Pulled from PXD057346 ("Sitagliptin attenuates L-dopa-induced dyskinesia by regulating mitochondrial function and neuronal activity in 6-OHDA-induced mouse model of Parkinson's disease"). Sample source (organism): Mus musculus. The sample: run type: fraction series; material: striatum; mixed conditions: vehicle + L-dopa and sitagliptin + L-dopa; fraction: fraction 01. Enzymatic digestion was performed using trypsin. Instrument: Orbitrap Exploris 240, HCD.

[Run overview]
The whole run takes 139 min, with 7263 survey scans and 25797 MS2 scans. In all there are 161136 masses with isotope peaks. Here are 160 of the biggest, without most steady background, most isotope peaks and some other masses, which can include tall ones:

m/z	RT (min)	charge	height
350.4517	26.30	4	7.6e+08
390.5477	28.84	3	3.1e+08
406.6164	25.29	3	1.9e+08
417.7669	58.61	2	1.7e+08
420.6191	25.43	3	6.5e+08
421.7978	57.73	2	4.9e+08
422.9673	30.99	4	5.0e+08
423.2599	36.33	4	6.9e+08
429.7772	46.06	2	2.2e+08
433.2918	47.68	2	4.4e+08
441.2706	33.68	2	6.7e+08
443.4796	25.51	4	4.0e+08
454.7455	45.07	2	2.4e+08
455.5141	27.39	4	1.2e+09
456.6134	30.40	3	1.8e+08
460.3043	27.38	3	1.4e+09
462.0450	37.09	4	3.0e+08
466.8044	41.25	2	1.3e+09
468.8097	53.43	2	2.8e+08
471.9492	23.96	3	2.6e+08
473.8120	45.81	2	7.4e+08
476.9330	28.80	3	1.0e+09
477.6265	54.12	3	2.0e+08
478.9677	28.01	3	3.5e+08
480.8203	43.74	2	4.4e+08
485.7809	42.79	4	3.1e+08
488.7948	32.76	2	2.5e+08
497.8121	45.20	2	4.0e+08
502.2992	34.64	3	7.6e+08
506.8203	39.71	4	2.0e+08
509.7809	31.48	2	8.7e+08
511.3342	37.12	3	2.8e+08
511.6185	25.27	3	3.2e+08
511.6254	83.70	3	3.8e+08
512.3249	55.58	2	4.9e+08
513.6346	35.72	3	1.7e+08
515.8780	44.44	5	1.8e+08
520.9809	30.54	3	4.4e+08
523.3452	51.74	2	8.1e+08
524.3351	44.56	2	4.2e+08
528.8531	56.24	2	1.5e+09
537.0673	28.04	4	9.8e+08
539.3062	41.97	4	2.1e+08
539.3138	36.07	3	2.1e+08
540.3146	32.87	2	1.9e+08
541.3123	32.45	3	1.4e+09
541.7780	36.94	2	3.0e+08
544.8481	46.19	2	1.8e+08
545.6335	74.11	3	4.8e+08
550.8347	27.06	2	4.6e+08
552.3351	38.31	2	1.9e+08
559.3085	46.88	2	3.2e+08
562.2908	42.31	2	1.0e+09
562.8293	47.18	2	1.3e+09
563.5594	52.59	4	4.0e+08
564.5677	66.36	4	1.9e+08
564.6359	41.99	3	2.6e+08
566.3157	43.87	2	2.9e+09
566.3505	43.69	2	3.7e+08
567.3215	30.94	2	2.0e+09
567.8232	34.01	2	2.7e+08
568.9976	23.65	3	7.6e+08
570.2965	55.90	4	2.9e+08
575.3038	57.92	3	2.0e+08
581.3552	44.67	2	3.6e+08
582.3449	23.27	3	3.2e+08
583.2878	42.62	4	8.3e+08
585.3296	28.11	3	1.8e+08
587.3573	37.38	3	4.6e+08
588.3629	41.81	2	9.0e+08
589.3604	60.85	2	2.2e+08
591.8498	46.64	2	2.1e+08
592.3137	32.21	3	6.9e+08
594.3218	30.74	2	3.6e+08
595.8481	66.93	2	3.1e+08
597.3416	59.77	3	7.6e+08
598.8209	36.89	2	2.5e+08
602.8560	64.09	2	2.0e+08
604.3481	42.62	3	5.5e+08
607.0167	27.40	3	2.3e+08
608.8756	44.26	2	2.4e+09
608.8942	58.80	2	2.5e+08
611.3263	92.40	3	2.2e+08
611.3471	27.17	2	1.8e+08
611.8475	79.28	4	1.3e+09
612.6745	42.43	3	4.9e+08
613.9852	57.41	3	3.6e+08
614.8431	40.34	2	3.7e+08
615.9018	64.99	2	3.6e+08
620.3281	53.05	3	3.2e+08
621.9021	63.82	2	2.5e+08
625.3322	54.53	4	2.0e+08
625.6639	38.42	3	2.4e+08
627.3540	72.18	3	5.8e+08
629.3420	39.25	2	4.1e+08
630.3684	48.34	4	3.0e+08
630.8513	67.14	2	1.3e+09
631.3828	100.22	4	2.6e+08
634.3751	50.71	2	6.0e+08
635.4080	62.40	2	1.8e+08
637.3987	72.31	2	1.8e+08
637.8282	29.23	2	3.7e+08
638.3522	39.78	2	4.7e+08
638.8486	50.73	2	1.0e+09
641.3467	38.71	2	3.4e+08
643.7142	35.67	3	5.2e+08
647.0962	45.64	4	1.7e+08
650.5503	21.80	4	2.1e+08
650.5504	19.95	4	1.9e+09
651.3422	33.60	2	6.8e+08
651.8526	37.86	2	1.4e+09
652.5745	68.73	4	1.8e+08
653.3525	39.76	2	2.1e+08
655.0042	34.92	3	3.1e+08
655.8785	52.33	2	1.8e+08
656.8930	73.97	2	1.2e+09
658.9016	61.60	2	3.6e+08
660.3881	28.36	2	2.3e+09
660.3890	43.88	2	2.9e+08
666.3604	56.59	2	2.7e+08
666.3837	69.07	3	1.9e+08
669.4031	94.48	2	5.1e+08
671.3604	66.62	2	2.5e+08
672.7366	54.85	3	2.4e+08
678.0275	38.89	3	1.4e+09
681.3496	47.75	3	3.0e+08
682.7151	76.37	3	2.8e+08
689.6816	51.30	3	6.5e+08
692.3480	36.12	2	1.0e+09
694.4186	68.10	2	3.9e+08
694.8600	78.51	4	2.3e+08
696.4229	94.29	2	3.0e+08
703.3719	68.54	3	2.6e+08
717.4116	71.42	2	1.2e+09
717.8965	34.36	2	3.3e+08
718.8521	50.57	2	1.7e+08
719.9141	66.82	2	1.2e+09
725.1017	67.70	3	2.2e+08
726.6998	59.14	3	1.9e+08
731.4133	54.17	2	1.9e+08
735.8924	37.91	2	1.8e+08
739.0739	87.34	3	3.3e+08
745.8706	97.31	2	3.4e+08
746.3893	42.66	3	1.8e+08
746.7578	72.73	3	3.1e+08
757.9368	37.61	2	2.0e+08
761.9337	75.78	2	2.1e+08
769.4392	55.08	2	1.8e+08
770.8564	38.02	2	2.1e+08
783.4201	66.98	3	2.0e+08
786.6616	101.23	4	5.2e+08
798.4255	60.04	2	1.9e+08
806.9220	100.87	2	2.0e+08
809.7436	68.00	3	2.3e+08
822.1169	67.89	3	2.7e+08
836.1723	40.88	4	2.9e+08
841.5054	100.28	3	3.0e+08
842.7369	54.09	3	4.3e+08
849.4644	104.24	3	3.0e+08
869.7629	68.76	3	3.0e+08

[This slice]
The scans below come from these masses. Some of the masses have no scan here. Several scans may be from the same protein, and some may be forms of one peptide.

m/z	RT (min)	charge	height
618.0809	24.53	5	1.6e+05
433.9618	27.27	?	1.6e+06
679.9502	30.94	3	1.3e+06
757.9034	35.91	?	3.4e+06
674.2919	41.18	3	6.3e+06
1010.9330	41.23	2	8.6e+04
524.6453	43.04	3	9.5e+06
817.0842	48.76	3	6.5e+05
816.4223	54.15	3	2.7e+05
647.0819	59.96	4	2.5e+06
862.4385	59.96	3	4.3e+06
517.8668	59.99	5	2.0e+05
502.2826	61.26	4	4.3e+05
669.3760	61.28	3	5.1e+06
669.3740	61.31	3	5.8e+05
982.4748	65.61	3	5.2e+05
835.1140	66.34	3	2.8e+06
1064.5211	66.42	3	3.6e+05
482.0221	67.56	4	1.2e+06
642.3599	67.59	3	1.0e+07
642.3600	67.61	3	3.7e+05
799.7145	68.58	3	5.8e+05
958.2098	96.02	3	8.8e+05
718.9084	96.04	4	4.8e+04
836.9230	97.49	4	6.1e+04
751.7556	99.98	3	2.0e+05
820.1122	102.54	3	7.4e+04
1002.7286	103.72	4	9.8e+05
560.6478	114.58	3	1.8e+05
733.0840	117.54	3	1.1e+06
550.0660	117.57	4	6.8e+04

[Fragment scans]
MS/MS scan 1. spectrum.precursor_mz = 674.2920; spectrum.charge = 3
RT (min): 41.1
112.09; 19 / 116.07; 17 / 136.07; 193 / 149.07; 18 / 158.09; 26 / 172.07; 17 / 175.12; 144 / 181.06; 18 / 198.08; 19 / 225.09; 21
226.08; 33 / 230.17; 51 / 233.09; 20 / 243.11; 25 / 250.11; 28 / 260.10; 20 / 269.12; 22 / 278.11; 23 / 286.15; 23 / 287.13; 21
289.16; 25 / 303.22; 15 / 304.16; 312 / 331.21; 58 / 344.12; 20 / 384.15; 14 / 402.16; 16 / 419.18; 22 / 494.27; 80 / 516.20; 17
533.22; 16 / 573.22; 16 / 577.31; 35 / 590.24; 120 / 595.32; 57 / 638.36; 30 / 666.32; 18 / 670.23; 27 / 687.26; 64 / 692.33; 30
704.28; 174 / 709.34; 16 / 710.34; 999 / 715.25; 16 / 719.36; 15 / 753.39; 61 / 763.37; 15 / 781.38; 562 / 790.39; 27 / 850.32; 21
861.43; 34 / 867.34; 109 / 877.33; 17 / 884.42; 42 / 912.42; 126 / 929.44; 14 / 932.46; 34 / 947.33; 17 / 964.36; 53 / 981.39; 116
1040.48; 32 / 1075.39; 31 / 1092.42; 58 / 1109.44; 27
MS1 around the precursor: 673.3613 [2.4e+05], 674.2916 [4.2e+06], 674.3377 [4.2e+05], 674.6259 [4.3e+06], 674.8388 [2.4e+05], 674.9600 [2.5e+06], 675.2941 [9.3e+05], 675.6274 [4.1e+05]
Annotation: 175.12 is y1; 304.16 is y2; 419.18 is y3; 533.22 is y4; 590.24 is y5; 704.28 is y6; 867.34 is y7; 981.39 is y8; 1109.44 is y9; 331.21 is b1; 494.27 is b2; 595.32 is b3; 710.34 is b4; 781.38 is b5; 912.42 is b6; 1040.48 is b7; 158.09 is y1-NH3; 286.15 is y2-H2O; 287.13 is y2-NH3; 402.16 is y3-NH3; 516.20 is y4-NH3; 573.22 is y5-NH3; 687.26 is y6-NH3; 850.32 is y7-NH3; 964.36 is y8-NH3; 1092.42 is y9-NH3; 577.31 is b3-H2O; 692.33 is b4-H2O; 763.37 is b5-H2O; 303.22 is a1; 753.39 is a5; 884.42 is a6; 172.07 is int NG; 243.11 is int QN; 250.11 is int NY-CO; 260.10 is int MQ; 278.11 is int NY; 112.09 is immonium R-NH3; 136.07 is immonium Y; 230.17 is whole tag
Candidates:
1) [TMT6plex]-TYTDAMQNYNGNDER (0.99)
Protein: Tetraspanin-7 (Tspan7, Q62283)

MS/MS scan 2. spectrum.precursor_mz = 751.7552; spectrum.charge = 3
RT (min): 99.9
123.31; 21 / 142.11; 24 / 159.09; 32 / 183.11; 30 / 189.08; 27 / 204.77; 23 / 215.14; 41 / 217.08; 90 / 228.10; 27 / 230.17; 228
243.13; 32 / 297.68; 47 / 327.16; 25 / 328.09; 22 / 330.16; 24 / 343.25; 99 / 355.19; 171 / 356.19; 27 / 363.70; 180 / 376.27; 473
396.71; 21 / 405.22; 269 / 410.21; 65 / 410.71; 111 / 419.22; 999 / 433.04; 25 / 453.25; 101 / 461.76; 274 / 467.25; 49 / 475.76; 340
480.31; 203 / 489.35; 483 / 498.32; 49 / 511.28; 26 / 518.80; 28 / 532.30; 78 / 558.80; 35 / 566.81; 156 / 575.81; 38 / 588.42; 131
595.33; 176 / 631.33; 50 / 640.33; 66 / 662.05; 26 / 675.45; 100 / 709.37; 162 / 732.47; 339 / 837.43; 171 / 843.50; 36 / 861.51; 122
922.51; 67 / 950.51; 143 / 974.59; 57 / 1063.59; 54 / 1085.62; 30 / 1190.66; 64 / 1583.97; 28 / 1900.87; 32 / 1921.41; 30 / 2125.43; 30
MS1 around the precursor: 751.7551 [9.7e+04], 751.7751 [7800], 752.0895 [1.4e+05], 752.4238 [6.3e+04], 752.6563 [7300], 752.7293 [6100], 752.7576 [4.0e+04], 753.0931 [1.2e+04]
Annotation: 376.27 is y1; 489.35 is y2; 588.42 is y3; 675.45 is y4; 732.47 is y5; 861.51 is y6; 974.59 is y7; 1190.66 is y9; 343.25 is b1; 480.31 is b2; 595.33 is b3; 709.37 is b4; 355.19 is b4^2; 837.43 is b5; 419.22 is b5^2; 950.51 is b6; 475.76 is b6^2; 1063.59 is b7; 532.30 is b7^2; 575.81 is b8^2; 640.33 is b9^2; 843.50 is y6-H2O; 1085.62 is y8-H2O; 410.21 is b5-H2O^2; 410.71 is b5-NH3^2; 467.25 is b6-NH3^2; 566.81 is b8-H2O^2; 631.33 is b9-H2O^2; 922.51 is a6; 189.08 is int SE-CO; 215.14 is int EL-CO; 217.08 is int SE; 243.13 is int EL; 330.16 is int ISE; 356.19 is int NQL; 230.17 is whole tag
Candidates:
1) [TMT6plex]-LHN[Deamidated]NQLISELEGSVIK[TMT6plex] (0.70)
2) [TMT6plex]-LHNN[Deamidated]QLISELEGSVIK[TMT6plex] (0.30)
Positional isomers that this scan does not fully resolve.
Protein: Cytospin-B (Specc1, Q5SXY1)

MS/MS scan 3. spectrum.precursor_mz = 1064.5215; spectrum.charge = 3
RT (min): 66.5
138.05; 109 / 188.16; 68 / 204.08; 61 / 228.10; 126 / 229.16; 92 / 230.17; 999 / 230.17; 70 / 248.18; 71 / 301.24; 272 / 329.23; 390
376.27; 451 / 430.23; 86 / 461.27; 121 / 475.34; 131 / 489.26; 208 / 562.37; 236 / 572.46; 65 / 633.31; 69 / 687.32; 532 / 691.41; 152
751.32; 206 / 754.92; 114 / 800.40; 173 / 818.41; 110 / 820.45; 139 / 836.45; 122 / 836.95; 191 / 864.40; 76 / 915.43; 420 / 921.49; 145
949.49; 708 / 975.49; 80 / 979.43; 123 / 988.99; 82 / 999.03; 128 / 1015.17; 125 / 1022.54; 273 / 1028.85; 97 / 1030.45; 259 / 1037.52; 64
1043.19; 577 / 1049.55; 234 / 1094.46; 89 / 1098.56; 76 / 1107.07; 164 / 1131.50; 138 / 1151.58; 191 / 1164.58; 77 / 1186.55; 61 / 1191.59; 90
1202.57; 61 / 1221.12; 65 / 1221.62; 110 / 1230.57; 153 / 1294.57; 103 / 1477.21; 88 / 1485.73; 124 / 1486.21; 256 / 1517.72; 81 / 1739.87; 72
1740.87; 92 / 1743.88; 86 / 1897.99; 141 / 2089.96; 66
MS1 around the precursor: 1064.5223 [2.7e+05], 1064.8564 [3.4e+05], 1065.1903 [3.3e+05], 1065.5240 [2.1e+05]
Annotation: 376.27 is y1; 475.34 is y2; 562.37 is y3; 691.41 is y4; 820.45 is y5; 921.49 is y6; 1022.54 is y7; 1151.58 is y8; 754.92 is y9^2; 836.45 is y10^2; 1897.99 is y12; 949.49 is y12^2; 999.03 is y13^2; 1049.55 is y14^2; 1107.07 is y15^2; 1164.58 is y16^2; 1221.12 is y17^2; 329.23 is b1; 489.26 is b2; 751.32 is b4; 864.40 is b5; 979.43 is b6; 1094.46 is b7; 1294.57 is b9; 1186.55 is b16^2; 687.32 is b4-CH4SO; 800.40 is b5-CH4SO; 915.43 is b6-CH4SO; 1030.45 is b7-CH4SO; 1131.50 is b8-CH4SO; 1230.57 is b9-CH4SO; 301.24 is a1; 461.27 is a2; 1043.19 is p-CH4SO^3; 230.17 is whole tag; 836.95 is y10^2 iso1; 1221.62 is y17^2 iso1
Candidates:
1) [TMT6plex]-VC[Carbamidomethyl]M[Oxidation]DLN[Deamidated]DTVPEYK[TMT6plex]ETTEESVK[TMT6plex] (0.99)
Protein: Guanine deaminase (Gda, Q9R111)

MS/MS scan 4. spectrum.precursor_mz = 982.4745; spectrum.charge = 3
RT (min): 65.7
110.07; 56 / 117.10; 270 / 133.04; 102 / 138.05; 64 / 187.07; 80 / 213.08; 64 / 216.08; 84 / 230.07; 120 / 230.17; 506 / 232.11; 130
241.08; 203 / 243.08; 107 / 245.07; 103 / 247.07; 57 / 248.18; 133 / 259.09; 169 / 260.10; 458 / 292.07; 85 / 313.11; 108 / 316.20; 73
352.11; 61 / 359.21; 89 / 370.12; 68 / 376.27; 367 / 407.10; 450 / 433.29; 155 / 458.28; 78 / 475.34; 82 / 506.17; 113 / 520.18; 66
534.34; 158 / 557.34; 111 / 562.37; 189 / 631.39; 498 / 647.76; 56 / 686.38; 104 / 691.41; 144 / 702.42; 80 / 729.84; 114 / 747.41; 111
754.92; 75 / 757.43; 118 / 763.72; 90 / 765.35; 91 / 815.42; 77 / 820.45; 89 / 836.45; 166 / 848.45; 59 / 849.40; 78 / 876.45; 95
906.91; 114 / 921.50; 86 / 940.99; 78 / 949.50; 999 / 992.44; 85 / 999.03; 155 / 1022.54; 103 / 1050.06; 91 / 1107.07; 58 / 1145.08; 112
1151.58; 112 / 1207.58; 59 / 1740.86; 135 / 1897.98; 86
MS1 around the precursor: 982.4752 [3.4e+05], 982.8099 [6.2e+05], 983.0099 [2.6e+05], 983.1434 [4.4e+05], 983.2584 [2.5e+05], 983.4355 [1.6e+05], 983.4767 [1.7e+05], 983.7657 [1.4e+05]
Compared with scan 3, this peptide measures about 246.14 Da lighter. The peaks in common include that scan's y7, y8, y9^2, y10^2, y12, y12^2, y13^2 and y15^2.
Annotation: 376.27 is y1; 475.34 is y2; 562.37 is y3; 691.41 is y4; 820.45 is y5; 921.50 is y6; 1022.54 is y7; 1151.58 is y8; 754.92 is y9^2; 836.45 is y10^2; 1897.98 is y12; 949.50 is y12^2; 999.03 is y13^2; 1107.07 is y15^2; 260.10 is b2; 506.17 is b4; 232.11 is a2; 407.10 is int C[Carbamidomethyl]MD; 520.18 is int C[Carbamidomethyl]MDL; 747.41 is int PEYK[TMT6plex]; 876.45 is int PEYK[TMT6plex]E; 133.04 is immonium C(cam); 230.17 is whole tag
Candidates:
1) VC[Carbamidomethyl]MDLNDTVPEYK[TMT6plex]ETTEESVK[TMT6plex] (0.99)
Protein: Guanine deaminase (Gda, Q9R111)

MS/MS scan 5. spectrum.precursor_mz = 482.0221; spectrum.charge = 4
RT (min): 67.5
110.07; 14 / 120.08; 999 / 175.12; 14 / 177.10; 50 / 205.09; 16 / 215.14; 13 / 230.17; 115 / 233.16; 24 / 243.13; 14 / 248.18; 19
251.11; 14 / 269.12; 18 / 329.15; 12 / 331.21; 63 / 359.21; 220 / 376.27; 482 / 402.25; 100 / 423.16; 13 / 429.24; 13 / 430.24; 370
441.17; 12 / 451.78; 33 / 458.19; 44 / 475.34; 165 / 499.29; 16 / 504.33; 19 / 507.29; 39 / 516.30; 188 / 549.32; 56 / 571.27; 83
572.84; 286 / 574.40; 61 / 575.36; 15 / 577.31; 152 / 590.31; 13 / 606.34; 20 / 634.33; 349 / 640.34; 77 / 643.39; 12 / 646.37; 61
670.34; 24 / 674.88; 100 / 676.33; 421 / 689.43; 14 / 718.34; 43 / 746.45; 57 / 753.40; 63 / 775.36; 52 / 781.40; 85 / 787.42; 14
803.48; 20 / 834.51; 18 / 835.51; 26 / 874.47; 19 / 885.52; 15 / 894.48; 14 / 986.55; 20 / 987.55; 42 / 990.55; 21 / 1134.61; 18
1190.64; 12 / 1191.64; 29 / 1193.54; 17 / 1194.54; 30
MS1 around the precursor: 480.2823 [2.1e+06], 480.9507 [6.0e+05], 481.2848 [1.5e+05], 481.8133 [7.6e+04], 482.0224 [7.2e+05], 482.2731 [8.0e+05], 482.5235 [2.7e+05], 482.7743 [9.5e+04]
Annotation: 376.27 is y1; 475.34 is y2; 574.40 is y3; 689.43 is y4; 746.45 is y5; 451.78 is y6^2; 516.30 is y7^2; 572.84 is y8^2; 646.37 is y9^2; 674.88 is y10^2; 359.21 is b1; 430.24 is b2; 577.31 is b3; 634.33 is b4; 781.40 is b5; 894.48 is b6; 590.31 is b8^2; 676.33 is b10^2; 885.52 is y6-NH3; 507.29 is y7-H2O^2; 331.21 is a1; 402.25 is a2; 549.32 is a3; 606.34 is a4; 753.40 is a5; 177.10 is int FG-CO; 205.09 is int FG; 215.14 is int IE-CO; 243.13 is int IE; 329.15 is int RGD; 458.19 is int ERGD; 120.08 is immonium F; 230.17 is whole tag
Candidates:
1) [TMT6plex]-EAFGFIERGDVVK[TMT6plex] (0.99)
Protein: Cold shock domain-containing protein E1 (Csde1, Q91W50)

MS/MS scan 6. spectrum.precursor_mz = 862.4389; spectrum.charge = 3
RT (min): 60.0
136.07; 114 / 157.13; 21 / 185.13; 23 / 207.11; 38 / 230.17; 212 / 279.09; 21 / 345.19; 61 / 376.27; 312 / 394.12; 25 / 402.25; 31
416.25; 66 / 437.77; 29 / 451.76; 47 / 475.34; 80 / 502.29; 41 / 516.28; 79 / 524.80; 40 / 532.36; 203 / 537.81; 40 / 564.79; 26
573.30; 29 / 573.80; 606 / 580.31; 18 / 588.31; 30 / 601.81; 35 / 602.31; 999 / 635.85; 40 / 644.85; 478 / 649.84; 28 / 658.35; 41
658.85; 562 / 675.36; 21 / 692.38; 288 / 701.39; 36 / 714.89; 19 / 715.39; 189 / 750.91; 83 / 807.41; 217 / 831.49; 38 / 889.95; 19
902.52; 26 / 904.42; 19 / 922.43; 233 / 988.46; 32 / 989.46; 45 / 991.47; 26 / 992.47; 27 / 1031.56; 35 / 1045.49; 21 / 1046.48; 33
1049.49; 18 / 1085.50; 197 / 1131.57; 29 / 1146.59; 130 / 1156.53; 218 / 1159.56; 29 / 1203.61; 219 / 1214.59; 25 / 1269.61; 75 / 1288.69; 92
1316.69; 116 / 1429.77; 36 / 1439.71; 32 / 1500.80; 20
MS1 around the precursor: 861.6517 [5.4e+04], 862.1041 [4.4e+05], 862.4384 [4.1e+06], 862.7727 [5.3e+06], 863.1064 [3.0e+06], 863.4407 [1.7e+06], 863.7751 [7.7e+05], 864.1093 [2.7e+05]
Annotation: 376.27 is y1; 475.34 is y2; 532.36 is y3; 692.38 is y4; 807.41 is y5; 922.43 is y6; 1085.50 is y7; 1156.53 is y8; 1269.61 is y9; 1439.71 is y11; 345.19 is b1; 831.49 is b3; 416.25 is b3^2; 902.52 is b4; 451.76 is b4^2; 1031.56 is b5; 516.28 is b5^2; 1146.59 is b6; 573.80 is b6^2; 1203.61 is b7; 602.31 is b7^2; 1316.69 is b8; 658.85 is b8^2; 1429.77 is b9; 715.39 is b9^2; 1500.80 is b10; 750.91 is b10^2; 889.95 is b12^2; 675.36 is y4-NH3; 904.42 is y6-H2O; 564.79 is b6-H2O^2; 649.84 is b8-H2O^2; 1288.69 is a8; 157.13 is int IA-CO; 185.13 is int IA; 279.09 is int YD; 394.12 is int YDD; 136.07 is immonium Y; 230.17 is whole tag
Candidates:
1) [TMT6plex]-DK[TMT6plex]EAEDGIIAYDDC[Carbamidomethyl]GVK[TMT6plex] (0.99)
Protein: Cold shock domain-containing protein E1 (Csde1, Q91W50)

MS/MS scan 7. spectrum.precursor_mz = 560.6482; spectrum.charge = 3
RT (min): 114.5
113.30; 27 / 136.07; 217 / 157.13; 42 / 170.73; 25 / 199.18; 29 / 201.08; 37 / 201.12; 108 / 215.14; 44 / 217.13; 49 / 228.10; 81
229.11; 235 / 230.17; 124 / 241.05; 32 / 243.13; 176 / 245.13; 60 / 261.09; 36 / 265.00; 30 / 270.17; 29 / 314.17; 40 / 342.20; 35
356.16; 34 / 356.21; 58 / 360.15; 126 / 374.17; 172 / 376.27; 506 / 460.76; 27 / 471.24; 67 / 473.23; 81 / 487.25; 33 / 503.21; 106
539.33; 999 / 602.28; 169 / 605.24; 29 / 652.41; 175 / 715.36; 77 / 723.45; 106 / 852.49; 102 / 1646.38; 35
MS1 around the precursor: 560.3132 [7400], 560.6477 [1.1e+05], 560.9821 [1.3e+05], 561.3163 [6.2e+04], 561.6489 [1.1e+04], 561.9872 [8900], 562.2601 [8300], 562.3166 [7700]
Annotation: 376.27 is y1; 539.33 is y2; 270.17 is y2^2; 652.41 is y3; 723.45 is y4; 852.49 is y5; 229.11 is b2; 360.15 is b3; 473.23 is b4; 602.28 is b5; 715.36 is b6; 201.12 is a2; 201.08 is int EA; 215.14 is int LE-CO; 217.13 is int ML-CO; 243.13 is int LE; 245.13 is int ML; 261.09 is int EM; 314.17 is int IEA; 356.16 is int EML-H2O; 356.21 is int LEI; 374.17 is int EML; 487.25 is int MLEI; 503.21 is int EMLE; 136.07 is immonium Y; 230.17 is whole tag
Candidates:
1) VEMLEIIEAIYK[TMT6plex] (0.99)
Protein: Visinin-like protein 1 (Vsnl1, P62761)

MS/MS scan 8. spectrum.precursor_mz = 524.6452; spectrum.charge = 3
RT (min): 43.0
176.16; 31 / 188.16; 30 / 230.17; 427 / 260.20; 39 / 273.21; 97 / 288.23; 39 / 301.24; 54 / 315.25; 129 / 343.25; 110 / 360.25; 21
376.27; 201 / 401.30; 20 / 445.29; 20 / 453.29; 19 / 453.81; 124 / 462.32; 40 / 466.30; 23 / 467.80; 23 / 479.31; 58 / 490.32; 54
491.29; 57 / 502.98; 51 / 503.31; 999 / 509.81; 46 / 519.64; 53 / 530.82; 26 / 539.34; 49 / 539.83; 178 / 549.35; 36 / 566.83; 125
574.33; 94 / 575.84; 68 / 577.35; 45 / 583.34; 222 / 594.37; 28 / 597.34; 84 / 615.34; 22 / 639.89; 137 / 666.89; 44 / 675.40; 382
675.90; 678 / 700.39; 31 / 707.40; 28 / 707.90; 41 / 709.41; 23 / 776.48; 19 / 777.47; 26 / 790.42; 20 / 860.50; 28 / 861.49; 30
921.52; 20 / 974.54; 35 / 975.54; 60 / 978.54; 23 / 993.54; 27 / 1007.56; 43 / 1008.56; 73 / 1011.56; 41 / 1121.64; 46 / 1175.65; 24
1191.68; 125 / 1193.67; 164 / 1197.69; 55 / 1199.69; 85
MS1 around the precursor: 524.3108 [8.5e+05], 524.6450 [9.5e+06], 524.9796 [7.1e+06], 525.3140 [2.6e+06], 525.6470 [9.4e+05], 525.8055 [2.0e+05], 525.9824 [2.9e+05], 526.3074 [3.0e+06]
Annotation: 376.27 is y1; 491.29 is y2; 615.34 is y6^2; 343.25 is b1; 490.32 is b2; 577.35 is b3; 467.80 is b4^2; 574.33 is y3-CH4SO; 583.34 is y6-CH4SO^2; 315.25 is a1; 462.32 is a2; 549.35 is a3; 503.31 is p-CH4SO^3; 230.17 is whole tag
Candidates:
1) [TMT6plex]-IFSK[TMT6plex]M[Oxidation]DK[TMT6plex] (0.90)
Protein: Visinin-like protein 1 (Vsnl1, P62761)

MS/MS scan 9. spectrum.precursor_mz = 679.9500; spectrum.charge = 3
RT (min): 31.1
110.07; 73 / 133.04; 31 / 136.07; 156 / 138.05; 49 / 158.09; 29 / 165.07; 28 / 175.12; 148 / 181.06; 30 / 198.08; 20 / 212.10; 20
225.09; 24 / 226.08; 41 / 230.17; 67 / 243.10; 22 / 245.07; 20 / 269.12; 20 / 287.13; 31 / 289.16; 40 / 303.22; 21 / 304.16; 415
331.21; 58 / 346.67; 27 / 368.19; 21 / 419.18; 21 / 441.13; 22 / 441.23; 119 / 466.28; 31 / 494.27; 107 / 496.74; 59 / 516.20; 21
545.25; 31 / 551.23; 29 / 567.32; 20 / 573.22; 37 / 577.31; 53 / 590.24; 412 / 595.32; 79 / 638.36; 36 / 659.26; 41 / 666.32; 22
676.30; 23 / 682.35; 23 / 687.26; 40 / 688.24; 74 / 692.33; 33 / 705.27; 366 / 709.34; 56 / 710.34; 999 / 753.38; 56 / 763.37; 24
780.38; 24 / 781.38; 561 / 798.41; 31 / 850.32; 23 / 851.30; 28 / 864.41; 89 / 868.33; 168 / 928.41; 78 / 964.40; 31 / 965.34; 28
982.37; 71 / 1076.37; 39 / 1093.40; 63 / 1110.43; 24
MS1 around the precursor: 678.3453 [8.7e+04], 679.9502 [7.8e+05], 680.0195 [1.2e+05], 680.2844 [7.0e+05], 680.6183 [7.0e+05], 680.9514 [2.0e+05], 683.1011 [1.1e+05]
Relative to scan 1, the neutral mass is about 16.97 Da heavier. Shared peaks include scan 1's b2, b3, b4, b5, y1, y2, y3 and y5.
Annotation: 175.12 is y1; 304.16 is y2; 419.18 is y3; 590.24 is y5; 705.27 is y6; 868.33 is y7; 982.37 is y8; 1110.43 is y9; 331.21 is b1; 494.27 is b2; 595.32 is b3; 710.34 is b4; 781.38 is b5; 928.41 is b6; 158.09 is y1-NH3; 287.13 is y2-NH3; 516.20 is y4-NH3; 573.22 is y5-NH3; 687.26 is y6-H2O; 688.24 is y6-NH3; 850.32 is y7-H2O; 851.30 is y7-NH3; 965.34 is y8-NH3; 1093.40 is y9-NH3; 577.31 is b3-H2O; 692.33 is b4-H2O; 763.37 is b5-H2O; 864.41 is b6-CH4SO; 303.22 is a1; 466.28 is a2; 567.32 is a3; 682.35 is a4; 753.38 is a5; 243.10 is int QN; 245.07 is int DE; 136.07 is immonium Y; 230.17 is whole tag
Candidates:
1) [TMT6plex]-TYTDAM[Oxidation]QNYN[Deamidated]GNDER (0.99)
Protein: Tetraspanin-7 (Tspan7, Q62283)

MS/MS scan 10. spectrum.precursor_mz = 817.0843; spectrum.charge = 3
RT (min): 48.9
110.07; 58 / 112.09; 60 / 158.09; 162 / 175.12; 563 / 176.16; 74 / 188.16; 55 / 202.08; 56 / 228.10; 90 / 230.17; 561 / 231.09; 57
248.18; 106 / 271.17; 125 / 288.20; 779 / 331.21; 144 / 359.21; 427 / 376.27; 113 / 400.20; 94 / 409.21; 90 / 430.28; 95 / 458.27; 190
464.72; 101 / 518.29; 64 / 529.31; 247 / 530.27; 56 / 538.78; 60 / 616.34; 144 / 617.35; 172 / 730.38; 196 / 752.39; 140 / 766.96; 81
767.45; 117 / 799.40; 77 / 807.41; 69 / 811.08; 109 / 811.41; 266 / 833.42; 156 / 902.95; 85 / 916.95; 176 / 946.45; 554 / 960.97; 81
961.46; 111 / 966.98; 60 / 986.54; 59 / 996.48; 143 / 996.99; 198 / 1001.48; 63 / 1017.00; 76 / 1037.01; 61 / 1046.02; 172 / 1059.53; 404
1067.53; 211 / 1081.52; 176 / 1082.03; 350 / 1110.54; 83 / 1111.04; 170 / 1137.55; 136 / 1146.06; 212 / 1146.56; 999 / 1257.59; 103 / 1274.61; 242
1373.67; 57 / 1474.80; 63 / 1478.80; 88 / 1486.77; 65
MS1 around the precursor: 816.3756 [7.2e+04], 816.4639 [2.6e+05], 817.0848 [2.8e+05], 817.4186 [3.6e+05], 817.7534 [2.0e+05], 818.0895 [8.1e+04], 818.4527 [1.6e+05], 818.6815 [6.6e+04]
Annotation: 175.12 is y1; 288.20 is y2; 518.29 is y4; 617.35 is y5; 833.42 is y7; 538.78 is y9^2; 752.39 is y13^2; 960.97 is y17^2; 996.48 is y18^2; 1046.02 is y19^2; 359.21 is b1; 458.27 is b2; 529.31 is b3; 616.34 is b4; 730.38 is b5; 946.45 is b7; 1059.53 is b8; 916.95 is b15^2; 1017.00 is b17^2; 1081.52 is b18^2; 158.09 is y1-NH3; 271.17 is y2-NH3; 530.27 is y9-NH3^2; 1146.56 is y10-NH3; 1274.61 is y11-NH3; 1486.77 is y13-NH3; 1037.01 is y19-H2O^2; 799.40 is b6-H2O; 331.21 is a1; 430.28 is a2; 811.08 is p-H2O^3; 811.41 is p-NH3^3; 202.08 is int SN; 231.09 is int TE; 112.09 is immonium R-NH3; 230.17 is whole tag; 961.46 is y17^2 iso1; 996.99 is y18^2 iso1; 1082.03 is b18^2 iso1
Candidates:
1) [TMT6plex]-EVASNSELVQSSRSEVTELR (0.99)
Protein: Keratin, type I cytoskeletal 16 (KRT16, P08779, Homo sapiens) (or a close relative), a common contaminant

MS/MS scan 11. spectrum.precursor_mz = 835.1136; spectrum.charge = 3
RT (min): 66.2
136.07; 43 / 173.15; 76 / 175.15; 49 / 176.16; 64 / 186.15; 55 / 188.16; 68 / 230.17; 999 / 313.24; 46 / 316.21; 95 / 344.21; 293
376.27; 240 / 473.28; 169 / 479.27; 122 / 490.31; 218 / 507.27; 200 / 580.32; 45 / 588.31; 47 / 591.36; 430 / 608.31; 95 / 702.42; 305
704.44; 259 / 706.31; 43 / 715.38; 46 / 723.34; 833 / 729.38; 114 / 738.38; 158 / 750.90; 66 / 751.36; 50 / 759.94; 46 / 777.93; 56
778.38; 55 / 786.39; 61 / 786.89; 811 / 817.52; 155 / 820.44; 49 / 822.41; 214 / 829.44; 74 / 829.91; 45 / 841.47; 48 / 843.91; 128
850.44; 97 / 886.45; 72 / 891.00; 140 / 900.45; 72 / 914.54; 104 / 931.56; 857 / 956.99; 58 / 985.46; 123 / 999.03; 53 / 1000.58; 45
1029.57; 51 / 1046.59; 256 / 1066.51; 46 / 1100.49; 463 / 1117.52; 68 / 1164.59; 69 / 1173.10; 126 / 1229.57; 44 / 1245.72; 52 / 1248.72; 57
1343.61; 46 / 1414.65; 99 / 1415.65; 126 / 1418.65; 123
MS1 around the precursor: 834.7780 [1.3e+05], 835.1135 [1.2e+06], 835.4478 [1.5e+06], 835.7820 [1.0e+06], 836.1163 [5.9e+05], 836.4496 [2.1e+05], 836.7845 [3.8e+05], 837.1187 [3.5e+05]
Annotation: 376.27 is y1; 490.31 is y2; 591.36 is y3; 704.44 is y4; 817.52 is y5; 931.56 is y6; 1046.59 is y7; 702.42 is y8^2; 759.94 is y9^2; 841.47 is y10^2; 891.00 is y11^2; 999.03 is y13^2; 344.21 is b1; 507.27 is b2; 608.31 is b3; 723.34 is b4; 822.41 is b5; 985.46 is b6; 1100.49 is b7; 729.38 is b8^2; 786.89 is b9^2; 843.91 is b10^2; 900.45 is b11^2; 956.99 is b12^2; 473.28 is y2-NH3; 914.54 is y6-NH3; 1029.57 is y7-NH3; 706.31 is b4-NH3; 778.38 is b9-NH3^2; 316.21 is a1; 479.27 is a2; 580.32 is a3; 829.44 is p-NH3^3; 588.31 is int DK[TMT6plex]N[Deamidated]; 136.07 is immonium Y; 230.17 is whole tag
Candidates:
1) [TMT6plex]-NYTDVYDK[TMT6plex]N[Deamidated]NLLTNK[TMT6plex] (0.98)
Protein: Guanine deaminase (Gda, Q9R111)

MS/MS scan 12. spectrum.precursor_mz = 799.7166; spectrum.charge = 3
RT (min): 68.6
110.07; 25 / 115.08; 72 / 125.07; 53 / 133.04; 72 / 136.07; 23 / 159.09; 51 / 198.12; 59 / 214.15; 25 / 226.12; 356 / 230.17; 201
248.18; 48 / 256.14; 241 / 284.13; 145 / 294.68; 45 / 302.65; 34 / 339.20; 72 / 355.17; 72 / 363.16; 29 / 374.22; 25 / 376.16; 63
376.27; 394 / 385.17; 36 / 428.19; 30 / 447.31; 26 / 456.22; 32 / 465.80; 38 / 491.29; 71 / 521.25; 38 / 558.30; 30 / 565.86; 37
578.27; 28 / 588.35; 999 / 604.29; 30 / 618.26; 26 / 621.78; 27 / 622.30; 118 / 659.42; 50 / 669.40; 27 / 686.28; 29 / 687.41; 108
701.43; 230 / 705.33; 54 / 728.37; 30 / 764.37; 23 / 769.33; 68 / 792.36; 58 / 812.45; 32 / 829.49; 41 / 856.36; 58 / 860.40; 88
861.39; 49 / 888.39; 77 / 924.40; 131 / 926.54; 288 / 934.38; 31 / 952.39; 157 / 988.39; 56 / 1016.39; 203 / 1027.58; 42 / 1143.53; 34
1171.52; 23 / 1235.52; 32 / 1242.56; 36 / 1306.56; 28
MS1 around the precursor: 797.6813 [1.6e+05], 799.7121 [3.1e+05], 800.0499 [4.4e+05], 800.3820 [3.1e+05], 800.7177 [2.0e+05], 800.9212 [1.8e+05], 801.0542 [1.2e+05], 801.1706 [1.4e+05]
Annotation: 376.27 is y1; 491.29 is y2; 588.35 is y3; 294.68 is y3^2; 701.43 is y4; 829.49 is y5; 926.54 is y6; 1027.58 is y7; 374.22 is b2; 521.25 is b3; 622.30 is b4; 769.33 is b5; 856.36 is b6; 1016.39 is b7; 812.45 is y5-NH3; 558.30 is b4-CH4SO; 604.29 is b4-H2O; 705.33 is b5-CH4SO; 792.36 is b6-CH4SO; 952.39 is b7-CH4SO; 1235.52 is b9-CH4SO; 1306.56 is b10-CH4SO; 988.39 is a7; 198.12 is int PQ-CO; 226.12 is int PQ; 256.14 is int PW-CO; 284.13 is int PW; 339.20 is int PQL; 355.17 is int PWA; 456.22 is int PWAT; 133.04 is immonium C(cam); 159.09 is immonium W; 230.17 is whole tag
Candidates:
1) [TMT6plex]-GSM[Oxidation]TM[Oxidation]SC[Carbamidomethyl]PWATPQLPDK[TMT6plex] (0.99)
Protein: Monofunctional C1-tetrahydrofolate synthase, mitochondrial (Mthfd1l, Q3V3R1)

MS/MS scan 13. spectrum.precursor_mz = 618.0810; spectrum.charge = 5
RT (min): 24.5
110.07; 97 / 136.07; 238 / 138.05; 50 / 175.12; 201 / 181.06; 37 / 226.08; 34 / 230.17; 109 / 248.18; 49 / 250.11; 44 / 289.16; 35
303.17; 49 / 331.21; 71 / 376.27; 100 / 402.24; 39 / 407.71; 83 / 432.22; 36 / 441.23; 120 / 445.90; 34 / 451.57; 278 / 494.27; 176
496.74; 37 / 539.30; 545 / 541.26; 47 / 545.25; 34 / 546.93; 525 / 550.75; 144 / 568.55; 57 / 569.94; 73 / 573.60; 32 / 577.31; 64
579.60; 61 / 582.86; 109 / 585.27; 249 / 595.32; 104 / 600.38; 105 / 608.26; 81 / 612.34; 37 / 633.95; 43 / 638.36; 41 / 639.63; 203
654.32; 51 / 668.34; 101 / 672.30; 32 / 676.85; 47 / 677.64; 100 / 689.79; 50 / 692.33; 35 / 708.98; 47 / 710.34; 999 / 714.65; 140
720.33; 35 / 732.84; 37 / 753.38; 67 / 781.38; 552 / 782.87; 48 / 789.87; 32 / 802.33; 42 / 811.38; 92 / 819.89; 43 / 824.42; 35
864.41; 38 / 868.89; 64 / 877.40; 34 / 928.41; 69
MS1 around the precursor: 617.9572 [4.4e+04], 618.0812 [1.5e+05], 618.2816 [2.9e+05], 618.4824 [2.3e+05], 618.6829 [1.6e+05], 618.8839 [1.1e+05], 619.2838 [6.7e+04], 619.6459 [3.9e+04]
Relative to scan 9, this peptide measures about 1048.54 Da heavier. Recurring here: that scan's b1, b2, b3, b4, b5, b6 and y1.
Annotation: 175.12 is y1; 303.17 is y2; 402.24 is y3; 539.30 is y4; 654.32 is y5; 753.38 is y6; 824.42 is y7; 676.85 is y11^2; 451.57 is y11^3; 819.89 is y14^2; 546.93 is y14^3; 877.40 is y15^2; 585.27 is y15^3; 639.63 is y16^3; 677.64 is y17^3; 720.33 is y18^3; 331.21 is b1; 494.27 is b2; 595.32 is b3; 710.34 is b4; 781.38 is b5; 928.41 is b6; 668.34 is y11-NH3^2; 782.87 is y13-NH3^2; 811.38 is y14-NH3^2; 868.89 is y15-NH3^2; 577.31 is b3-H2O; 692.33 is b4-H2O; 864.41 is b6-CH4SO; 110.07 is immonium H; 136.07 is immonium Y; 230.17 is whole tag
Candidates:
1) [TMT6plex]-TYTDAM[Oxidation]QNYN[Deamidated]GNDERSRAVDHVQR (0.95)
Protein: Tetraspanin-7 (Tspan7, Q62283)

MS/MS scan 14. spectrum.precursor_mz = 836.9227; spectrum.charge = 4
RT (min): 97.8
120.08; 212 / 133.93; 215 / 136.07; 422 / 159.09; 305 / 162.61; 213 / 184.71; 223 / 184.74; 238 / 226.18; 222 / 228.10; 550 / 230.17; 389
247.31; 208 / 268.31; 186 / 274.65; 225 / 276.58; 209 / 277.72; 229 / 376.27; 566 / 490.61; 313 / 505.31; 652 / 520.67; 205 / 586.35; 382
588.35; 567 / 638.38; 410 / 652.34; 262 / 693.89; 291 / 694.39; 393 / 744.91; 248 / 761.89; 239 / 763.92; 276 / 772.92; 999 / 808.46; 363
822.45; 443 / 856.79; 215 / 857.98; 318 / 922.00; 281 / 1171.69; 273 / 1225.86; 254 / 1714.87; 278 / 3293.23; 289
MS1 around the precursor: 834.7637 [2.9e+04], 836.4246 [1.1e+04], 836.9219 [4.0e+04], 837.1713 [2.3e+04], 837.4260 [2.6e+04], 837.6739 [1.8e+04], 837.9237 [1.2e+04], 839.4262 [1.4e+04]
Annotation: 376.27 is y1; 505.31 is y2; 652.34 is y3; 1171.69 is b8; 586.35 is b8^2; 693.89 is b10^2; 772.92 is b12^2; 822.45 is b13^2; 857.98 is b14^2; 922.00 is b15^2; 588.35 is y3-CH4SO; 763.92 is b12-H2O^2; 120.08 is immonium F; 136.07 is immonium Y; 159.09 is immonium W; 230.17 is whole tag; 694.39 is b10^2 iso1
Candidates:
1) [TMT6plex]-SLRLPFLDSQTGVAQNNC[Carbamidomethyl]YIWM[Oxidation]EK[TMT6plex] (0.90)
Protein: Zinc finger protein neuro-d4 (Dpf1, Q9QX66)

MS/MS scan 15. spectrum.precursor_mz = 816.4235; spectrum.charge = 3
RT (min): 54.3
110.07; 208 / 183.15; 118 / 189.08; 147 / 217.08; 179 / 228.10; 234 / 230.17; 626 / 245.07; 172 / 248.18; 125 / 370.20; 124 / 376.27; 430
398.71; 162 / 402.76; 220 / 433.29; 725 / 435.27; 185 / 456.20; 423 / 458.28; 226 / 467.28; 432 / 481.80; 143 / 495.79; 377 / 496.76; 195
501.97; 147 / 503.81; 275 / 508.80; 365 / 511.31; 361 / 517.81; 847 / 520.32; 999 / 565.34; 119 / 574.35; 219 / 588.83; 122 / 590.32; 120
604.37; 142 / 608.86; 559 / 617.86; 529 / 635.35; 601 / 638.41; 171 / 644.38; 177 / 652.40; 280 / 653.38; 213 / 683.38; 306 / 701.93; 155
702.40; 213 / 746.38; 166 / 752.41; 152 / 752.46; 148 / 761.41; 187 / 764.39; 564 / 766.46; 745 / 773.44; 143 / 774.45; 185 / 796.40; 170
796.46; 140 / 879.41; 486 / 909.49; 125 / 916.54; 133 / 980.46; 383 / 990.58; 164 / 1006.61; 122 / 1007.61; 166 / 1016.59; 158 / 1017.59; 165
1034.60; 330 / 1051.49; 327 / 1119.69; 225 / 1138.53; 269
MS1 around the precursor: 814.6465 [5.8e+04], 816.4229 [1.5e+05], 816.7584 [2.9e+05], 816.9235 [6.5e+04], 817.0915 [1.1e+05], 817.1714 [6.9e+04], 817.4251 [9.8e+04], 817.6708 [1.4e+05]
Annotation: 376.27 is y1; 433.29 is y2; 520.32 is y3; 683.38 is y4; 796.46 is y5; 590.32 is y9^2; 370.20 is b5^2; 796.40 is b6; 398.71 is b6^2; 909.49 is b7; 496.76 is b8-H2O^2; 110.07 is immonium H; 230.17 is whole tag
Candidates:
1) [TMT6plex]-AHSVN[Deamidated]GITEEANPTIYSGK[TMT6plex] (0.85)
Protein: Cold shock domain-containing protein E1 (Csde1, Q91W50)

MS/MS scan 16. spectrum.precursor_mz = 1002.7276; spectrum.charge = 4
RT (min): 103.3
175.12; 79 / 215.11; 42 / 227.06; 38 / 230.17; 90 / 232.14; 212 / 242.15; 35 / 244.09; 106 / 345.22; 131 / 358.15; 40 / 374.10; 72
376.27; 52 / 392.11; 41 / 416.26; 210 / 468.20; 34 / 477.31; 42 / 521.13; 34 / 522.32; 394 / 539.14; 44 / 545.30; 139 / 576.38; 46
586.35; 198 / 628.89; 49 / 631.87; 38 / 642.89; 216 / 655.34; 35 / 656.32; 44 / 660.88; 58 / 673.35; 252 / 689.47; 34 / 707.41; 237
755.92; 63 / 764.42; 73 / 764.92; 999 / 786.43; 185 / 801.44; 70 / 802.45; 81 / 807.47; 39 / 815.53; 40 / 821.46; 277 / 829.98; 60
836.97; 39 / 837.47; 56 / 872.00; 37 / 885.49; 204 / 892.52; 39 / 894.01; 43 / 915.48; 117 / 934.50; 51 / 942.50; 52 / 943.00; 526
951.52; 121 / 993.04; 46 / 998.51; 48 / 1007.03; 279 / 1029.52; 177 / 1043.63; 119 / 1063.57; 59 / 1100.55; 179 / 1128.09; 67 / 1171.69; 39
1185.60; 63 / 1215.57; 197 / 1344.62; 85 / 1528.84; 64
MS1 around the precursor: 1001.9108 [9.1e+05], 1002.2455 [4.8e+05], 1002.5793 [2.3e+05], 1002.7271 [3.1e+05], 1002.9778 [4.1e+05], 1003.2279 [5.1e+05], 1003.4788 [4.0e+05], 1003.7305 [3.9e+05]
Annotation: 175.12 is y1; 232.14 is y2; 345.22 is y3; 416.26 is y4; 545.30 is y5; 673.35 is y6; 786.43 is y7; 915.48 is y8; 1029.52 is y9; 1100.55 is y10; 1215.57 is y11; 1344.62 is y12; 815.53 is b3; 1043.63 is b5; 522.32 is b5^2; 1171.69 is b6; 586.35 is b6^2; 642.89 is b7^2; 707.41 is b8^2; 1528.84 is b9; 764.92 is b9^2; 821.46 is b10^2; 885.49 is b11^2; 943.00 is b12^2; 1007.03 is b13^2; 1063.57 is b14^2; 1128.09 is b15^2; 1185.60 is b16^2; 215.11 is y2-NH3; 655.34 is y6-H2O; 656.32 is y6-NH3; 755.92 is b9-H2O^2; 934.50 is b12-NH3^2; 998.51 is b13-NH3^2; 242.15 is int QI; 244.09 is int DQ; 358.15 is int IED; 374.10 is int EDM[Oxidation]-H2O; 392.11 is int EDM[Oxidation]; 539.14 is int EDM[Oxidation]M[Oxidation]; 230.17 is whole tag
Candidates:
1) [TMT6plex]-EVK[TMT6plex]IDQIEDLQDQLEDM[Oxidation]M[Oxidation]EDANEIQEALGR (0.99)
Protein: Charged multivesicular body protein 5 (Chmp5, Q9D7S9)

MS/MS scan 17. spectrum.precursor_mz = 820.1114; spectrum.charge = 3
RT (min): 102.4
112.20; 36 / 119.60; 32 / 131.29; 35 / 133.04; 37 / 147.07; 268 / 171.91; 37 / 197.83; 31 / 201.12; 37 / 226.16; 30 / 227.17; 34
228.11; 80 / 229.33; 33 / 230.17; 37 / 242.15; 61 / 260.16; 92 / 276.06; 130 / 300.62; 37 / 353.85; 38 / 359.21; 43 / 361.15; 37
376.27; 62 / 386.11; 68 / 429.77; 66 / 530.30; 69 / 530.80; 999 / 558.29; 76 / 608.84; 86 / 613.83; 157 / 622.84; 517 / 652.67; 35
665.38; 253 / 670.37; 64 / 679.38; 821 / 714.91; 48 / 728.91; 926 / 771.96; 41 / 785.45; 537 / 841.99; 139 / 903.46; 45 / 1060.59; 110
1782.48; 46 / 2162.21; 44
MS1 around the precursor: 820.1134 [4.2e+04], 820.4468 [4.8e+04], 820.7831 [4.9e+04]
Annotation: 147.07 is y1; 260.16 is y2; 359.21 is b1; 429.77 is b4^2; 1060.59 is b6; 530.80 is b6^2; 622.84 is b8^2; 679.38 is b9^2; 728.91 is b10^2; 785.45 is b11^2; 841.99 is b12^2; 242.15 is y2-H2O; 613.83 is b8-H2O^2; 670.37 is b9-H2O^2; 201.12 is int SI; 227.17 is int LL; 276.06 is int C[Carbamidomethyl]D; 133.04 is immonium C(cam); 230.17 is whole tag
Candidates:
1) [TMT6plex]-EAAK[TMT6plex]SDPSIVLLLQC[Carbamidomethyl]DIQ (0.99)
Protein: Visinin-like protein 1 (Vsnl1, P62761)

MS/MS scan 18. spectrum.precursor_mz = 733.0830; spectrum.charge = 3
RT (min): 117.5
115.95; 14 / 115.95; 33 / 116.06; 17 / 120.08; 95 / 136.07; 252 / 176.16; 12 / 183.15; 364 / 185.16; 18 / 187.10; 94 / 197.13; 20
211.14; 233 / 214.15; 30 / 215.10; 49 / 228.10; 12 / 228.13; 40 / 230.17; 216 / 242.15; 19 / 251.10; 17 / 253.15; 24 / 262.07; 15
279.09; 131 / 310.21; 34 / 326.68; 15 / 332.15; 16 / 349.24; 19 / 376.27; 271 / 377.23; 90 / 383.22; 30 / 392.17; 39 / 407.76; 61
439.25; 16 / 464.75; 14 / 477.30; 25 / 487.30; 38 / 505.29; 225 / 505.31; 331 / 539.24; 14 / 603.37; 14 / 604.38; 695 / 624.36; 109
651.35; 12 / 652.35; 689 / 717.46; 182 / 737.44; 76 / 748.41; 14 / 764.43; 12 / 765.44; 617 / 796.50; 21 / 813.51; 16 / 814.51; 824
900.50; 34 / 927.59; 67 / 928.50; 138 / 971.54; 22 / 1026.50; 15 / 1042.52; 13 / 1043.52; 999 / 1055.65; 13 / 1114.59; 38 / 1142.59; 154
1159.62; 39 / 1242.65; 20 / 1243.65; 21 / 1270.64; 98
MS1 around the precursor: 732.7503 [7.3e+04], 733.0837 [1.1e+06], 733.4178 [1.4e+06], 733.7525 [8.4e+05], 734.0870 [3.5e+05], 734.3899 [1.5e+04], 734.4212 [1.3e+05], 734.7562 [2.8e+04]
Annotation: 376.27 is y1; 505.31 is y2; 604.38 is y3; 717.46 is y4; 814.51 is y5; 407.76 is y5^2; 927.59 is y6; 1055.65 is y7; 377.23 is b1; 505.29 is b2; 652.35 is b3; 765.44 is b4; 928.50 is b5; 1043.52 is b6; 1142.59 is b7; 1270.64 is b8; 487.30 is y2-H2O; 796.50 is y5-H2O; 764.43 is y11-H2O^2; 748.41 is b4-NH3; 1026.50 is b6-NH3; 349.24 is a1; 477.30 is a2; 624.36 is a3; 737.44 is a4; 900.50 is a5; 1114.59 is a7; 1242.65 is a8; 183.15 is int LP-CO; 187.10 is int DV-CO; 211.14 is int LP; 214.15 is int QL-CO; 215.10 is int DV; 228.13 is int VQ; 242.15 is int QL; 251.10 is int YD-CO; 279.09 is int YD; 310.21 is int PIV; 392.17 is int LYD; 439.25 is int PIVE; 539.24 is int FLYD; 120.08 is immonium F; 136.07 is immonium Y; 230.17 is whole tag; 1243.65 is a8 iso1
Candidates:
1) [TMT6plex]-FQFLYDVQLPIVEK[TMT6plex] (0.99)
Protein: Monofunctional C1-tetrahydrofolate synthase, mitochondrial (Mthfd1l, Q3V3R1)

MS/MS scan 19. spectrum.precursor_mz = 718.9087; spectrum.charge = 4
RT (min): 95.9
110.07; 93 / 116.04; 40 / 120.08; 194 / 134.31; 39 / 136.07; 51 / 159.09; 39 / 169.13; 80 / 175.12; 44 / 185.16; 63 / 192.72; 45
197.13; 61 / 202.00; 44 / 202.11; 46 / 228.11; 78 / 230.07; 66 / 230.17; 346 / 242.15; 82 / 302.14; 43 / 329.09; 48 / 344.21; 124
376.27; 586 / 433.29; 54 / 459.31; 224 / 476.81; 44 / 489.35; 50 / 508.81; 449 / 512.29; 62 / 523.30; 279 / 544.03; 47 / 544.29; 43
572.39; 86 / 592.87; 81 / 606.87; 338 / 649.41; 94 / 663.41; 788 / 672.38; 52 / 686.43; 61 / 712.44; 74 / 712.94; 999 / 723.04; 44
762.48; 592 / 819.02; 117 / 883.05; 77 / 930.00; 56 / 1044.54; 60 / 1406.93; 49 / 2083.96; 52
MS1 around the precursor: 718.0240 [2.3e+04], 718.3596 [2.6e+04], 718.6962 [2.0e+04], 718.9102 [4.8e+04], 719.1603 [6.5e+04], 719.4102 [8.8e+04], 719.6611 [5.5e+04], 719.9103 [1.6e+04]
Annotation: 376.27 is y1; 523.30 is y2; 344.21 is b1; 512.29 is b3; 508.81 is b5^2; 606.87 is b7^2; 663.41 is b8^2; 712.94 is b9^2; 762.48 is b10^2; 819.02 is b11^2; 883.05 is b12^2; 459.31 is y2-CH4SO; 572.39 is y3-CH4SO; 686.43 is y4-CH4SO; 1044.54 is y8-CH4SO; 169.13 is int PV-CO; 197.13 is int PV; 230.07 is int DN; 242.15 is int IQ; 120.08 is immonium F; 230.17 is whole tag
Candidates:
1) [TMT6plex]-NPAFK[TMT6plex]PVLVVIQAGDDNLM[Oxidation]K[TMT6plex] (0.99)
Protein: Monofunctional C1-tetrahydrofolate synthase, mitochondrial (Mthfd1l, Q3V3R1)

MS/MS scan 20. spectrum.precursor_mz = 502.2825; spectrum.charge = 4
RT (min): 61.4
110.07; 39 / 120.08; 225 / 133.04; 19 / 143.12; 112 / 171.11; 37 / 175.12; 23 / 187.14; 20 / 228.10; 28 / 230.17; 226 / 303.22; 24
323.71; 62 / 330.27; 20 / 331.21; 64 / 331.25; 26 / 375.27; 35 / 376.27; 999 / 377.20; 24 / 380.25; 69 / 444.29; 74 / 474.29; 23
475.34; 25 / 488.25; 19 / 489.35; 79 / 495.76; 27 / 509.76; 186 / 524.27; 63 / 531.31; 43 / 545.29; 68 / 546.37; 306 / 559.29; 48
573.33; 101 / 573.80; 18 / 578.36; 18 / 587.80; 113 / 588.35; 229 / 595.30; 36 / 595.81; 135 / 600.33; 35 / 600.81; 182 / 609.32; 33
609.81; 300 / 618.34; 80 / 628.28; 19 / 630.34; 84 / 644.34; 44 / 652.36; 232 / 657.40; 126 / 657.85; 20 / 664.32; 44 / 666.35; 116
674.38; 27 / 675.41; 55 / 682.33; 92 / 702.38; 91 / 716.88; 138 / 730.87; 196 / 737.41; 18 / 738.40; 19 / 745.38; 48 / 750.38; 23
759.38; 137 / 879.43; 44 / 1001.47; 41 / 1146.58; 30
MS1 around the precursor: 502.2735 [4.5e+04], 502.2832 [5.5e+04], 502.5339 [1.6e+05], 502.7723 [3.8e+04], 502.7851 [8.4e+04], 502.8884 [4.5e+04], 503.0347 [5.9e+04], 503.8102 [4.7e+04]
Annotation: 376.27 is y1; 489.35 is y2; 546.37 is y3; 675.41 is y4; 331.21 is b1; 444.29 is b2; 573.33 is b3; 702.38 is b4; 509.76 is b6^2; 559.29 is b7^2; 609.81 is b8^2; 666.35 is b9^2; 730.87 is b10^2; 759.38 is b11^2; 657.40 is y4-H2O; 1001.47 is b6-NH3; 600.81 is b8-H2O^2; 750.38 is b11-H2O^2; 303.22 is a1; 674.38 is a4; 143.12 is int GL-CO; 171.11 is int GL; 133.04 is immonium C(cam); 230.17 is whole tag
Candidates:
1) [TMT6plex]-TLEEC[Carbamidomethyl]RVTLEGLK[TMT6plex] (0.99)
Protein: Cytospin-B (Specc1, Q5SXY1)

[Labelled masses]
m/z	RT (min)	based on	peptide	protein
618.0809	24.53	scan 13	[TMT6plex]-TYTDAM[Oxidation]QNYN[Deamidated]GNDERSRAVDHVQR	Tspan7
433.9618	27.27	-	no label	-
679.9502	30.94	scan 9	[TMT6plex]-TYTDAM[Oxidation]QNYN[Deamidated]GNDER	Tspan7
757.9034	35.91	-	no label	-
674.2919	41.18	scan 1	[TMT6plex]-TYTDAMQNYNGNDER	Tspan7
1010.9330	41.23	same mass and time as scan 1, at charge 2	[TMT6plex]-TYTDAMQNYNGNDER	Tspan7
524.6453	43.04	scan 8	[TMT6plex]-IFSK[TMT6plex]M[Oxidation]DK[TMT6plex]	Vsnl1
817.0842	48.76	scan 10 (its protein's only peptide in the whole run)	[TMT6plex]-EVASNSELVQSSRSEVTELR	KRT16 of Homo sapiens (or a close relative), a contaminant (rests on one peptide)
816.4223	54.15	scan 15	[TMT6plex]-AHSVN[Deamidated]GITEEANPTIYSGK[TMT6plex]	Csde1
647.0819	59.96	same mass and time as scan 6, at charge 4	[TMT6plex]-DK[TMT6plex]EAEDGIIAYDDC[Carbamidomethyl]GVK[TMT6plex]	Csde1
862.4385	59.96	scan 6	[TMT6plex]-DK[TMT6plex]EAEDGIIAYDDC[Carbamidomethyl]GVK[TMT6plex]	Csde1
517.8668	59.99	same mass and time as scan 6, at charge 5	[TMT6plex]-DK[TMT6plex]EAEDGIIAYDDC[Carbamidomethyl]GVK[TMT6plex]	Csde1
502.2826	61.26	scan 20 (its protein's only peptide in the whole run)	[TMT6plex]-TLEEC[Carbamidomethyl]RVTLEGLK[TMT6plex]	Specc1 (rests on one peptide)
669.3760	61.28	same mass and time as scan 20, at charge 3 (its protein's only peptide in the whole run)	[TMT6plex]-TLEEC[Carbamidomethyl]RVTLEGLK[TMT6plex]	Specc1 (rests on one peptide)
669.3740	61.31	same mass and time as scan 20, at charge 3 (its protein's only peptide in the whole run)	[TMT6plex]-TLEEC[Carbamidomethyl]RVTLEGLK[TMT6plex]	Specc1 (rests on one peptide)
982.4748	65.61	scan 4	VC[Carbamidomethyl]MDLNDTVPEYK[TMT6plex]ETTEESVK[TMT6plex]	Gda
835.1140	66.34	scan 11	[TMT6plex]-NYTDVYDK[TMT6plex]N[Deamidated]NLLTNK[TMT6plex]	Gda
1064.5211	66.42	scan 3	[TMT6plex]-VC[Carbamidomethyl]M[Oxidation]DLN[Deamidated]DTVPEYK[TMT6plex]ETTEESVK[TMT6plex]	Gda
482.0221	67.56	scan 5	[TMT6plex]-EAFGFIERGDVVK[TMT6plex]	Csde1
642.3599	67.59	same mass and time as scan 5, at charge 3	[TMT6plex]-EAFGFIERGDVVK[TMT6plex]	Csde1
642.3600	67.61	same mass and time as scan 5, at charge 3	[TMT6plex]-EAFGFIERGDVVK[TMT6plex]	Csde1
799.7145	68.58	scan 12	[TMT6plex]-GSM[Oxidation]TM[Oxidation]SC[Carbamidomethyl]PWATPQLPDK[TMT6plex]	Mthfd1l
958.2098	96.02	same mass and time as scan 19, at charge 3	[TMT6plex]-NPAFK[TMT6plex]PVLVVIQAGDDNLM[Oxidation]K[TMT6plex]	Mthfd1l
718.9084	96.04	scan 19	[TMT6plex]-NPAFK[TMT6plex]PVLVVIQAGDDNLM[Oxidation]K[TMT6plex]	Mthfd1l
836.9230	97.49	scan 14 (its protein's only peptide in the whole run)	[TMT6plex]-SLRLPFLDSQTGVAQNNC[Carbamidomethyl]YIWM[Oxidation]EK[TMT6plex]	Dpf1 (rests on one peptide)
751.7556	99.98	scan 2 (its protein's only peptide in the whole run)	[TMT6plex]-LHN[Deamidated]NQLISELEGSVIK[TMT6plex] (site uncertain)	Specc1 (rests on one peptide)
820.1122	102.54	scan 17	[TMT6plex]-EAAK[TMT6plex]SDPSIVLLLQC[Carbamidomethyl]DIQ	Vsnl1
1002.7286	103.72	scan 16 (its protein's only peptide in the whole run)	[TMT6plex]-EVK[TMT6plex]IDQIEDLQDQLEDM[Oxidation]M[Oxidation]EDANEIQEALGR	Chmp5 (rests on one peptide)
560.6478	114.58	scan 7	VEMLEIIEAIYK[TMT6plex]	Vsnl1
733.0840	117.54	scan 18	[TMT6plex]-FQFLYDVQLPIVEK[TMT6plex]	Mthfd1l
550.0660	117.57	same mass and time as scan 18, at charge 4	[TMT6plex]-FQFLYDVQLPIVEK[TMT6plex]	Mthfd1l

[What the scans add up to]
- Scans 1, 9 and 13: 2 peptides of Tetraspanin-7 (Tspan7, Q62283). These scans cover residues 123-146 of its 249 residues.
- Scans 2 and 20: 2 peptides of Cytospin-B (Specc1, Q5SXY1). These scans cover residues 535-547 and 680-695 of its 1067 residues.
- Scans 3, 4 and 11: 2 peptides of Guanine deaminase (Gda, Q9R111). These scans cover residues 169-189 and 260-274 of its 454 residues.
- Scans 5, 6 and 15: 3 peptides of Cold shock domain-containing protein E1 (Csde1, Q91W50). These scans cover residues 195-207, 451-467 and 582-600 of its 798 residues.
- Scans 7, 8 and 17: 3 peptides of Visinin-like protein 1 (Vsnl1, P62761). These scans cover residues 119-130, 154-160 and 173-190 of its 191 residues.
- Scans 12, 18 and 19: 3 peptides of Monofunctional C1-tetrahydrofolate synthase, mitochondrial (Mthfd1l, Q3V3R1). These scans cover residues 92-111, 243-259 and 854-867 of its 977 residues.